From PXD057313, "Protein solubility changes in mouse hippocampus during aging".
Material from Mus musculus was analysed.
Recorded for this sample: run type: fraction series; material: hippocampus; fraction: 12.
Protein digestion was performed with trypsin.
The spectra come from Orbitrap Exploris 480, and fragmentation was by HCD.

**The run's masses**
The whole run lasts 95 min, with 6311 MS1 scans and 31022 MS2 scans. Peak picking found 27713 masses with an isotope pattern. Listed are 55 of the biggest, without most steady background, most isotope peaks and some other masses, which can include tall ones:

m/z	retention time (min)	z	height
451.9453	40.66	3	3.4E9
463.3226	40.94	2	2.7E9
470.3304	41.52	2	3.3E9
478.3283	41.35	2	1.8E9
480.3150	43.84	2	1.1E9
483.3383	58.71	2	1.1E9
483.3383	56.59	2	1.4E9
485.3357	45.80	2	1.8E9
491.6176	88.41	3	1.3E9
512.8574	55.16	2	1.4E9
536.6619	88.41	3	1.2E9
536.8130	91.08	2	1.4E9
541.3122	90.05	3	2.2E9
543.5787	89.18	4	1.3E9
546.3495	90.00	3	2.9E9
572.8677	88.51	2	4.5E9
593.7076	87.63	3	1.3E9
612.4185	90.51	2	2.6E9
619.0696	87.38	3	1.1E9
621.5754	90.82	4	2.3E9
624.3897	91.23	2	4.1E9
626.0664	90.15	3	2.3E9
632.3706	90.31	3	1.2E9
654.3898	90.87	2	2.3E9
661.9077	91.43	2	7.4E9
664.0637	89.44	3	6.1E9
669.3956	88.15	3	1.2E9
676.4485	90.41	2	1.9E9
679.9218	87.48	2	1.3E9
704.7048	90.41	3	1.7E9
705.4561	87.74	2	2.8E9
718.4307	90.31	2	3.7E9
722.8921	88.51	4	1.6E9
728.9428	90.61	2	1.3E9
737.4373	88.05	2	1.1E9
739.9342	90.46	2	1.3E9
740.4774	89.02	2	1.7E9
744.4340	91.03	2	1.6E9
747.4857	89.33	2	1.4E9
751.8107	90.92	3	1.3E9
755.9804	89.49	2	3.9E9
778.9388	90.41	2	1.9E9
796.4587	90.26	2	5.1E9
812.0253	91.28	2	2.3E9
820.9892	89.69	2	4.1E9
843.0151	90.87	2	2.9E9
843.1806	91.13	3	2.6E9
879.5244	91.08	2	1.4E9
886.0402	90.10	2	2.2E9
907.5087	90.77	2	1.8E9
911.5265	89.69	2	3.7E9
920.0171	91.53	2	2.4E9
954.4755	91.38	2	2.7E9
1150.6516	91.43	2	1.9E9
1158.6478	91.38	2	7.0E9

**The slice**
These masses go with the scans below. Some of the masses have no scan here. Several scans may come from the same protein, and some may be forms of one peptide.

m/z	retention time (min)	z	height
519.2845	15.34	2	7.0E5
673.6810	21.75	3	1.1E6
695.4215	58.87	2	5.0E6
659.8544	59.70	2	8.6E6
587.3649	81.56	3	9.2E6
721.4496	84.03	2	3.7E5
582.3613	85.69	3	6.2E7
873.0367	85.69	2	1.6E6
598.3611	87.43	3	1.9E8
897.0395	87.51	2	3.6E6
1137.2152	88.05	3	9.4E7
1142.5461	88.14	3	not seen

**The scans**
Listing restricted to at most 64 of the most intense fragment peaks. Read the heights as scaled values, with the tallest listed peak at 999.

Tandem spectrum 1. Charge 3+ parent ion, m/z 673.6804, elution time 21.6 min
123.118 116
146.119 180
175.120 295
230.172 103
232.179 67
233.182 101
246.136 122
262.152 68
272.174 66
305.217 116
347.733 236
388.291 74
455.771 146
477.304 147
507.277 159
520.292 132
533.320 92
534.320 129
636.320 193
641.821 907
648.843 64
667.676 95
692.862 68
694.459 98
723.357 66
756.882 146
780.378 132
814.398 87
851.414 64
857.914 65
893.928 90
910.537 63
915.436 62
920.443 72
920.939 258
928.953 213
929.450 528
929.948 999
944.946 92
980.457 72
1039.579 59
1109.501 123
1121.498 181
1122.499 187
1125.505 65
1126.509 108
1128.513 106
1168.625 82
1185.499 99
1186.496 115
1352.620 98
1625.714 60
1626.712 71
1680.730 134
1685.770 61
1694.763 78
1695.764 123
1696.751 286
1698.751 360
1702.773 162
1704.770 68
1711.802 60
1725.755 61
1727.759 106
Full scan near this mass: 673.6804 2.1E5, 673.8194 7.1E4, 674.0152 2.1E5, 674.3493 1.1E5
Best candidate: [TMTpro]-SDESGAEETDK[TMTpro]SR
Estimated confidence: high, 99%
Protein: THO complex subunit 2 (Thoc2, B1AZI6)
Explained peaks:
* 175.120 = y1
* 262.152 = y2
* 305.217 = whole tag
* 347.733 = y3^2+
* 455.771 = y5^2+
* 507.277 = b2
* 520.292 = y6^2+
* 636.320 = b3
* 648.843 = y9^2+
* 667.676 = parent-18^3+
* 694.459 = y3
* 723.357 = b4
* 756.882 = y11^2+
* 780.378 = b5
* 814.398 = y12^2+
* 851.414 = b6
* 910.537 = y5
* 980.457 = b7
* 1039.579 = y6
* 1109.501 = b8
* 1168.625 = y7

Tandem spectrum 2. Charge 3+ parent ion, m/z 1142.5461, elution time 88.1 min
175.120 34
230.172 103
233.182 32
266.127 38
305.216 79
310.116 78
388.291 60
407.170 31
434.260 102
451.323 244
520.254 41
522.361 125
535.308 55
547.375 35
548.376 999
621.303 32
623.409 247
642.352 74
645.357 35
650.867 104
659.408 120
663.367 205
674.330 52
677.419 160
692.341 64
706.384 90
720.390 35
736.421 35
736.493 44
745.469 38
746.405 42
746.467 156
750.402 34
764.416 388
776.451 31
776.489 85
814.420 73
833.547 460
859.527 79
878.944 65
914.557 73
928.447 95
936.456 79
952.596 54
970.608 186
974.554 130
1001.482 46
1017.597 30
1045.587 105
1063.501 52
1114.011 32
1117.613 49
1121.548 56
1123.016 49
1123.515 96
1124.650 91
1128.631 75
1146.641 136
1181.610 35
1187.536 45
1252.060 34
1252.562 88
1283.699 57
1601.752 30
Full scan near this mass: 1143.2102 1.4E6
Best candidate: [TMTpro]-ETQTPLATHQSEEDEEDEEM[Oxidation]VEPK[TMTpro]
Estimated confidence: high, 99%
Protein: Cytoplasmic dynein 1 intermediate chain 1 (Dync1i1, O88485)
Explained peaks:
* 266.127 = internal HQ
* 305.216 = whole tag
* 434.260 = b1
* 451.323 = y1
* 535.308 = b2
* 548.376 = y2
* 642.352 = b9^2+
* 645.357 = b3-18
* 659.408 = y3-18
* 663.367 = b3
* 677.419 = y3
* 706.384 = b10^2+
* 736.421 = a4
* 746.405 = b4-18
* 764.416 = b4
* 776.489 = y4
* 814.420 = b12^2+
* 859.527 = y5-64
* 878.944 = b13^2+
* 936.456 = b14^2+
* 974.554 = b6
* 1017.597 = a7
* 1045.587 = b7
* 1114.011 = b17-18^2+
* 1117.613 = y7-64
* 1123.016 = b17^2+
* 1123.515 = b17^2+ iso1
* 1128.631 = b8-18
* 1146.641 = b8
* 1181.610 = y7
* 1187.536 = b18^2+
* 1252.060 = b19^2+
* 1252.562 = b19^2+ iso1
* 1283.699 = b9

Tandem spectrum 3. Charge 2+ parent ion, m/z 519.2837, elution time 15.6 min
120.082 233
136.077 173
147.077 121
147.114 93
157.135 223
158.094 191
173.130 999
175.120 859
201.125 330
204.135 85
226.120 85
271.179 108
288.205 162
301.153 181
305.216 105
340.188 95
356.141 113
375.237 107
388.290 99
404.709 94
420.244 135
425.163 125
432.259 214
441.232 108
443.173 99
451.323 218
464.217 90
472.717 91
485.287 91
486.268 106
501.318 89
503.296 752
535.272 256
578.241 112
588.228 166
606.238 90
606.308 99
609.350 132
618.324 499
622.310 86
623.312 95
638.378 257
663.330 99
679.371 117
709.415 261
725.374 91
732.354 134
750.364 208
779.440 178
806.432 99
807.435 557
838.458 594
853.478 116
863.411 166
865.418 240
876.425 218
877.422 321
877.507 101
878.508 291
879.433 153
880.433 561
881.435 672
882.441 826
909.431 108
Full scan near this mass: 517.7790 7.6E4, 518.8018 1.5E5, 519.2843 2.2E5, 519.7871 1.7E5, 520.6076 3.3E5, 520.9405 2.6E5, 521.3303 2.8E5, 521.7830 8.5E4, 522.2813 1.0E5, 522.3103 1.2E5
Best candidate: [TMTpro]-DDGASLR
Estimated confidence: fairly high, 95%
Protein: Fidgetin-like protein 2 (Fignl2, J3QK54)
Explained peaks:
* 158.094 = y1-17
* 175.120 = y1
* 271.179 = y2-17
* 288.205 = y2
* 301.153 = y6-17^2+
* 305.216 = whole tag
* 375.237 = y3
* 420.244 = b1
* 485.287 = y5-18
* 486.268 = y5-17
* 503.296 = y5
* 535.272 = b2
* 618.324 = y6
* 663.330 = b4
* 732.354 = b5-18
* 750.364 = b5

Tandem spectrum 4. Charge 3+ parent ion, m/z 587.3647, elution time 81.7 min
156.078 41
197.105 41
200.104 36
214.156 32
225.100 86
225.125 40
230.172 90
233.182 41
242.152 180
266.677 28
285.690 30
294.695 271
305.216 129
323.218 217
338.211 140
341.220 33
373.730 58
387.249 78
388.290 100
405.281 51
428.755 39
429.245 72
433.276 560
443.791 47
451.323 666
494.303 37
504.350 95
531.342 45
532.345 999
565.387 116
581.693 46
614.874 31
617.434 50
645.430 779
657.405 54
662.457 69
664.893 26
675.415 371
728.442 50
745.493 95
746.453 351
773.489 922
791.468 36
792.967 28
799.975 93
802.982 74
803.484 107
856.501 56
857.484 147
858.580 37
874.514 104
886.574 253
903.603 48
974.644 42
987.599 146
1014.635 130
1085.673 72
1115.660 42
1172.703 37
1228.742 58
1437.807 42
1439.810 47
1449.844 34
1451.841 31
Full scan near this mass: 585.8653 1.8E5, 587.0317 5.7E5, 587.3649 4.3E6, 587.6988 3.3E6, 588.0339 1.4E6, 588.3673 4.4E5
Best candidate: [TMTpro]-QVLQLQASHK[TMTpro]
Estimated confidence: high, 99%
Protein: Ribosome-binding protein 1 (Rrbp1, Q99PL5)
Explained peaks:
* 197.105 = internal SH-28
* 200.104 = internal QA
* 214.156 = internal LQ-28
* 225.100 = internal SH
* 242.152 = internal LQ
* 294.695 = y2^2+
* 305.216 = whole tag
* 338.211 = y3^2+
* 341.220 = internal VLQ
* 373.730 = y4^2+
* 405.281 = a1
* 428.755 = y5-18^2+
* 429.245 = y5-17^2+
* 433.276 = b1
* 451.323 = y1
* 494.303 = y6^2+
* 504.350 = a2
* 532.345 = b2
* 581.693 = parent-17^3+
* 614.874 = y8^2+
* 617.434 = a3
* 645.430 = b3
* 657.405 = y3-18
* 675.415 = y3
* 728.442 = y4-18
* 745.493 = a4
* 746.453 = y4
* 773.489 = b4
* 856.501 = y5-18
* 857.484 = y5-17
* 858.580 = a5
* 874.514 = y5
* 886.574 = b5
* 987.599 = y6
* 1014.635 = b6
* 1085.673 = b7
* 1115.660 = y7
* 1172.703 = b8
* 1228.742 = y8

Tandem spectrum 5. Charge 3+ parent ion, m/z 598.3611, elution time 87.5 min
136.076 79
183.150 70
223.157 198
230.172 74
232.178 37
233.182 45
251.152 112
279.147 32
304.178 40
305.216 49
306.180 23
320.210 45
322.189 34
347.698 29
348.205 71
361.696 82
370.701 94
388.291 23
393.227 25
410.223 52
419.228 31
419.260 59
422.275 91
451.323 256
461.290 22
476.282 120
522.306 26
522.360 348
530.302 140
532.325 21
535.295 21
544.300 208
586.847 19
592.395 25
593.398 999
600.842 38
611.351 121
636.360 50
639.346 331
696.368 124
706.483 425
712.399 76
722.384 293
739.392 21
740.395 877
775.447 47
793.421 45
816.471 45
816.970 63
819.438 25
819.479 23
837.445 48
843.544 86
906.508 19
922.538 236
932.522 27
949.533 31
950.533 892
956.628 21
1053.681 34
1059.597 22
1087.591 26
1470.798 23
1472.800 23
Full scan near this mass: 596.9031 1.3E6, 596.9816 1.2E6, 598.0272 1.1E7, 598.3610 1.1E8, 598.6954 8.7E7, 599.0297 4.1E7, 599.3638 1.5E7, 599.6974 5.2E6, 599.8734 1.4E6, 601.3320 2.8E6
Best candidate: [TMTpro]-NGYTPLHIAAK[TMTpro]
Estimated confidence: high, 99%
Protein: Ankyrin-2 (Ank2, Q8C8R3) (or a close relative)
Explained peaks:
* 136.076 = imm Y
* 223.157 = internal LH-28
* 251.152 = internal LH
* 305.216 = whole tag
* 322.189 = internal HIA
* 348.205 = internal PLH
* 393.227 = internal HIAA
* 419.260 = b1
* 422.275 = y5^2+
* 451.323 = y1
* 461.290 = internal PLHI
* 476.282 = b2
* 522.360 = y2
* 532.325 = internal PLHIA
* 535.295 = b7-18^2+
* 544.300 = b7^2+
* 593.398 = y3
* 600.842 = b8^2+
* 611.351 = a3
* 636.360 = b9^2+
* 639.346 = b3
* 706.483 = y4
* 712.399 = a4
* 722.384 = b4-18
* 740.395 = b4
* 819.438 = b5-18
* 837.445 = b5
* 843.544 = y5
* 922.538 = a6
* 932.522 = b6-18
* 950.533 = b6
* 956.628 = y6
* 1053.681 = y7
* 1059.597 = a7
* 1087.591 = b7

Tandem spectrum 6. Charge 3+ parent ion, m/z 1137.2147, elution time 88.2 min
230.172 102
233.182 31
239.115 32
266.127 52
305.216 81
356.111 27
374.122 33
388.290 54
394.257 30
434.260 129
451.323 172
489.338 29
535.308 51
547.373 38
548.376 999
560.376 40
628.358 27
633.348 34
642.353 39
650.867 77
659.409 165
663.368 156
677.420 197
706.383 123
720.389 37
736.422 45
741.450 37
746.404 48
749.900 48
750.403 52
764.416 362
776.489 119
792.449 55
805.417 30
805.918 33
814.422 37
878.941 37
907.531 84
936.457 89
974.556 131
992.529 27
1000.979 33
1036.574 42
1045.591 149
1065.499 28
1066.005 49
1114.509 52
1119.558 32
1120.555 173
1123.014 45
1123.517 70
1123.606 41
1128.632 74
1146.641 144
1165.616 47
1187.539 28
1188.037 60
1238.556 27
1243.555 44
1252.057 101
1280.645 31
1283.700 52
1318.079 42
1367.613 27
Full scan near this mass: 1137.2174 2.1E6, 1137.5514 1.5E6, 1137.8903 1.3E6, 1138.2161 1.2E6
Relative to scan 2, the neutral mass is about 15.99 Da lighter. Recurring here: scan 2's b14^2+, b17^2+, b18^2+, b19^2+, y1, y2, y3 and y4. Moved by the same mass: scan 2's y7 to 1165.616.
Best candidate: [TMTpro]-ETQTPLATHQSEEDEEDEEMVEPK[TMTpro]
Estimated confidence: high, 99%
Protein: Cytoplasmic dynein 1 intermediate chain 1 (Dync1i1, O88485)
Explained peaks:
* 239.115 = internal TH
* 266.127 = internal HQ
* 305.216 = whole tag
* 356.111 = internal EED-18
* 374.122 = internal EED
* 434.260 = b1
* 451.323 = y1
* 535.308 = b2
* 548.376 = y2
* 633.348 = b9-18^2+
* 642.353 = b9^2+
* 659.409 = y3-18
* 663.368 = b3
* 677.420 = y3
* 706.383 = b10^2+
* 736.422 = a4
* 746.404 = b4-18
* 749.900 = b11^2+
* 750.403 = b11^2+ iso1
* 764.416 = b4
* 776.489 = y4
* 805.417 = b12-18^2+
* 805.918 = b12-18^2+ iso1
* 814.422 = b12^2+
* 878.941 = b13^2+
* 907.531 = y5
* 936.457 = b14^2+
* 974.556 = b6
* 1000.979 = b15^2+
* 1036.574 = y6
* 1045.591 = b7
* 1065.499 = b16^2+
* 1066.005 = b16^2+ iso1
* 1114.509 = b17-17^2+
* 1123.014 = b17^2+
* 1123.517 = b17^2+ iso1
* 1128.632 = b8-18
* 1146.641 = b8
* 1165.616 = y7
* 1187.539 = b18^2+
* 1188.037 = b18^2+ iso1
* 1243.555 = b19-17^2+
* 1252.057 = b19^2+
* 1280.645 = y8
* 1283.700 = b9

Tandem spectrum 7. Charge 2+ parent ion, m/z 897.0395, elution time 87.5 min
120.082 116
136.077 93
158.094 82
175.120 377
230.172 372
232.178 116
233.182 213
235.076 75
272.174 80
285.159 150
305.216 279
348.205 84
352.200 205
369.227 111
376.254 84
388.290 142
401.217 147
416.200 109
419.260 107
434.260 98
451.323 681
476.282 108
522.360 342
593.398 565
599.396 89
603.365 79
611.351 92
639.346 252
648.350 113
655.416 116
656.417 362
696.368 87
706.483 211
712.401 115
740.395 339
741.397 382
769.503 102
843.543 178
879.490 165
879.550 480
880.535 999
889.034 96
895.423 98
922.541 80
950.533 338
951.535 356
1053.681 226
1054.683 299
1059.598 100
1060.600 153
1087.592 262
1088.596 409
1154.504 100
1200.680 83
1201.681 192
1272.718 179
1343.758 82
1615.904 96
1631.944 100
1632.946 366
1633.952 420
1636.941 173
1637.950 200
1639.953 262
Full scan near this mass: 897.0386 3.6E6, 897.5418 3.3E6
Same neutral mass as scan 5, in a different charge state and at about the same time. Shared peaks include scan 5's b6, b7, y1, y2, y3, y4, y5 and y7.
Best candidate: [TMTpro]-NGYTPLHIAAK[TMTpro]
Estimated confidence: high, 99%
Protein: Ankyrin-2 (Ank2, Q8C8R3) (or a close relative)
Explained peaks:
* 136.077 = imm Y
* 305.216 = whole tag
* 348.205 = internal PLH
* 419.260 = b1
* 451.323 = y1
* 476.282 = b2
* 522.360 = y2
* 593.398 = y3
* 603.365 = internal PLHIAA
* 611.351 = a3
* 639.346 = b3
* 706.483 = y4
* 712.401 = a4
* 740.395 = b4
* 843.543 = y5
* 922.541 = a6
* 950.533 = b6
* 951.535 = b6 iso1
* 1053.681 = y7
* 1059.598 = a7
* 1087.592 = b7
* 1200.680 = b8

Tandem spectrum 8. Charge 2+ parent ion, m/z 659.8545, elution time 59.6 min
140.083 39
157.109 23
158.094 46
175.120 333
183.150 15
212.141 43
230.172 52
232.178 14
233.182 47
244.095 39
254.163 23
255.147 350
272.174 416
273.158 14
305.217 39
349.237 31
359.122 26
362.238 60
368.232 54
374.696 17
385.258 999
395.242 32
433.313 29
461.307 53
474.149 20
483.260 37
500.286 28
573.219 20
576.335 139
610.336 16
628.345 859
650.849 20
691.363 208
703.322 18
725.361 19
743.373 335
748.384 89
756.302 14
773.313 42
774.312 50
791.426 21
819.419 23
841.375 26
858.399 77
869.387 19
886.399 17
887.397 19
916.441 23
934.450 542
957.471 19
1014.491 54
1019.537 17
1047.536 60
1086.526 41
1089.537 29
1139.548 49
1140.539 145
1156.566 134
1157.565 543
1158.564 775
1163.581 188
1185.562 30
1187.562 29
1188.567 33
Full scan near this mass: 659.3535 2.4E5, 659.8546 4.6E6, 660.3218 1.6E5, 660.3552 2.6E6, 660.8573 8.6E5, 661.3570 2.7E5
Best candidate: [TMTpro]-GVDDGADIPR
Estimated confidence: high, 99%
Protein: IQ motif and SEC7 domain-containing protein 3 (Iqsec3, Q3TES0)
Explained peaks:
* 157.109 = y1-18
* 158.094 = y1-17
* 175.120 = y1
* 244.095 = internal DGA
* 254.163 = y2-18
* 255.147 = y2-17
* 272.174 = y2
* 305.217 = whole tag
* 359.122 = internal DDGA
* 362.238 = b1
* 368.232 = y3-17
* 385.258 = y3
* 433.313 = a2
* 461.307 = b2
* 483.260 = y4-17
* 500.286 = y4
* 576.335 = b3
* 610.336 = y6-18
* 628.345 = y6
* 650.849 = parent-18^2+
* 691.363 = b4
* 725.361 = y7-18
* 743.373 = y7
* 748.384 = b5
* 791.426 = a6
* 819.419 = b6
* 841.375 = y8-17
* 858.399 = y8
* 916.441 = b7-18
* 934.450 = b7
* 957.471 = y9
* 1019.537 = a8
* 1047.536 = b8

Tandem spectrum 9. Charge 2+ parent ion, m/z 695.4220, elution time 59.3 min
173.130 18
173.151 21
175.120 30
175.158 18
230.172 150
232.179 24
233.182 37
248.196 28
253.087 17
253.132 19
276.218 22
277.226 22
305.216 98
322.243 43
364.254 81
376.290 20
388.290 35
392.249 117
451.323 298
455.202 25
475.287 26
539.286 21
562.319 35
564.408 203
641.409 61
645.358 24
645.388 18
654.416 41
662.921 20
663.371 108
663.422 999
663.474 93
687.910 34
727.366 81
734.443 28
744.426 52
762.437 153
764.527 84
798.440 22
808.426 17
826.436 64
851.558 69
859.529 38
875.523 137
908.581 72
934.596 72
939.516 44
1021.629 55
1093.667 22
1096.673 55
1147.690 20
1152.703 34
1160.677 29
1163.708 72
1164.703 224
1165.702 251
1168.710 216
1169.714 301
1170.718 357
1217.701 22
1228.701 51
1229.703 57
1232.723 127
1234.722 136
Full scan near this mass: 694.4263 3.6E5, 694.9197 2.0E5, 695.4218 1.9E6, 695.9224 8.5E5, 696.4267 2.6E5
Best candidate: [TMTpro]-SM[Oxidation]STVLK[TMTpro]
Estimated confidence: low, 55%
Other contenders: [TMTpro]-SM[Oxidation]STVIK[TMTpro] (low, 45%)
Leucine and isoleucine cannot be told apart here.
Protein: Plasma membrane calcium-transporting ATPase 1 (Atp2b1, G5E829) (or a close relative)
Explained peaks (best match):
* 305.216 = whole tag
* 364.254 = a1
* 392.249 = b1
* 451.323 = y1
* 475.287 = b2-64
* 539.286 = b2
* 562.319 = b3-64
* 564.408 = y2
* 663.371 = b4-64
* 663.422 = parent-64^2+
* 663.474 = y3
* 727.366 = b4
* 762.437 = b5-64
* 764.527 = y4
* 798.440 = a5
* 808.426 = b5-18
* 826.436 = b5
* 851.558 = y5
* 875.523 = b6-64
* 934.596 = y6-64
* 939.516 = b6

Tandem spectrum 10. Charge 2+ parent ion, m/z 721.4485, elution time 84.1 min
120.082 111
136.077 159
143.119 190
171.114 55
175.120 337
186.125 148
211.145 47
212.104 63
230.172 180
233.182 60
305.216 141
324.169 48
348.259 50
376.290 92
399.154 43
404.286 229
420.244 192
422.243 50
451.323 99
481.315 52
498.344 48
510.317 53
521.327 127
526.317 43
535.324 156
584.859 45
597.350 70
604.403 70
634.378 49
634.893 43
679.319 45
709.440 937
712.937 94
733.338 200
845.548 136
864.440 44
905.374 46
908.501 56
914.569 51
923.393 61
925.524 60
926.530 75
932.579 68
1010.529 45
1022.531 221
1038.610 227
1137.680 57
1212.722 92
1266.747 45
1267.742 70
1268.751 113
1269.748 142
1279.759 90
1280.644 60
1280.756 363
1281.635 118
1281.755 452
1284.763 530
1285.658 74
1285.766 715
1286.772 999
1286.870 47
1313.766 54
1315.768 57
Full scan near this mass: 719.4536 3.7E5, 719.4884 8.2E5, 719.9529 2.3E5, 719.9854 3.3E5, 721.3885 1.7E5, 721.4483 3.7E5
Best candidate: [TMTpro]-VLSIQSHVVR
Estimated confidence: high, 99%
Protein: Pyridoxal kinase (Pdxk, Q8K183)
Explained peaks:
* 175.120 = y1
* 305.216 = whole tag
* 376.290 = a1
* 404.286 = b1
* 510.317 = y4
* 526.317 = b7-18^2+
* 535.324 = b7^2+
* 584.859 = b8^2+
* 597.350 = y5
* 604.403 = b3
* 712.937 = parent-17^2+
* 845.548 = b5
* 908.501 = y8-17
* 914.569 = b6-18
* 925.524 = y8
* 932.579 = b6
* 1038.610 = y9

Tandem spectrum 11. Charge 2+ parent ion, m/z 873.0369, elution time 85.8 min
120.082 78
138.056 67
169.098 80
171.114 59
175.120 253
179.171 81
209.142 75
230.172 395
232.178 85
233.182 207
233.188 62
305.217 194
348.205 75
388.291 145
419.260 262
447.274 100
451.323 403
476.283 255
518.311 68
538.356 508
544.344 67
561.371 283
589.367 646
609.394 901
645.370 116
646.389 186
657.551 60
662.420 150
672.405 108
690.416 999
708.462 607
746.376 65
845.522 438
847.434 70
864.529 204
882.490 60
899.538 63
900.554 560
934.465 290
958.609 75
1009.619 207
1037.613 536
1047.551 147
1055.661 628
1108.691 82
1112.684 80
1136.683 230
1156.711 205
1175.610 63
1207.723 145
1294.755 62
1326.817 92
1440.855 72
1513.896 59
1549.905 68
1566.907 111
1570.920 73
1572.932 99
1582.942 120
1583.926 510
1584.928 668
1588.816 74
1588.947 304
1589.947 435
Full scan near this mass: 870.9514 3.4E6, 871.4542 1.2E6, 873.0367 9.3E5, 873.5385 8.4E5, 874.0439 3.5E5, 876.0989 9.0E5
Best candidate: [TMTpro]-NGITPLHVASK[TMTpro]
Estimated confidence: high, 99%
Protein: Ankyrin-2 (Ank2, Q8C8R3)
Explained peaks:
* 171.114 = internal GI
* 305.217 = whole tag
* 348.205 = internal PLH
* 419.260 = b1
* 447.274 = internal PLHV
* 451.323 = y1
* 476.283 = b2
* 518.311 = internal PLHVA
* 538.356 = y2
* 561.371 = a3
* 589.367 = b3
* 609.394 = y3
* 662.420 = a4
* 672.405 = b4-18
* 690.416 = b4
* 708.462 = y4
* 845.522 = y5
* 864.529 = parent-17^2+
* 900.554 = b6
* 958.609 = y6
* 1009.619 = a7
* 1037.613 = b7
* 1055.661 = y7
* 1108.691 = a8
* 1136.683 = b8
* 1156.711 = y8
* 1207.723 = b9
* 1294.755 = b10
* 1326.817 = y10

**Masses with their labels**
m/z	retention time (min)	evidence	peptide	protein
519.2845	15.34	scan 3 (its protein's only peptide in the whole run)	[TMTpro]-DDGASLR	Fignl2 (rests on one peptide)
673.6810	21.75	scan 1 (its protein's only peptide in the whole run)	[TMTpro]-SDESGAEETDK[TMTpro]SR	Thoc2 (rests on one peptide)
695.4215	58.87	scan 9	[TMTpro]-SM[Oxidation]STVLK[TMTpro] (I or L uncertain)	Atp2b1 (or a close relative)
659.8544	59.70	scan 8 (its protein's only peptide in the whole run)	[TMTpro]-GVDDGADIPR	Iqsec3 (rests on one peptide)
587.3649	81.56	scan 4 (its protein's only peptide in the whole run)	[TMTpro]-QVLQLQASHK[TMTpro]	Rrbp1 (rests on one peptide)
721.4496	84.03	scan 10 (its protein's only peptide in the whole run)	[TMTpro]-VLSIQSHVVR	Pdxk (rests on one peptide)
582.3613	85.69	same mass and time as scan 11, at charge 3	[TMTpro]-NGITPLHVASK[TMTpro]	Ank2
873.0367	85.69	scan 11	[TMTpro]-NGITPLHVASK[TMTpro]	Ank2
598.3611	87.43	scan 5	[TMTpro]-NGYTPLHIAAK[TMTpro]	Ank2 (or a close relative)
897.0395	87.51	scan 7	[TMTpro]-NGYTPLHIAAK[TMTpro]	Ank2 (or a close relative)
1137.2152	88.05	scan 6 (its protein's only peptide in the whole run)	[TMTpro]-ETQTPLATHQSEEDEEDEEMVEPK[TMTpro]	Dync1i1 (rests on one peptide)
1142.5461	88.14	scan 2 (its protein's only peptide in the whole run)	[TMTpro]-ETQTPLATHQSEEDEEDEEM[Oxidation]VEPK[TMTpro]	Dync1i1 (rests on one peptide)

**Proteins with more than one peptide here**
- Scans 5, 7 and 11: 2 peptides of Ankyrin-2 (Ank2, Q8C8R3). These scans cover residues 265-275 and 628-638 of its 3898 residues. 1 of the peptides could also come from a close relative.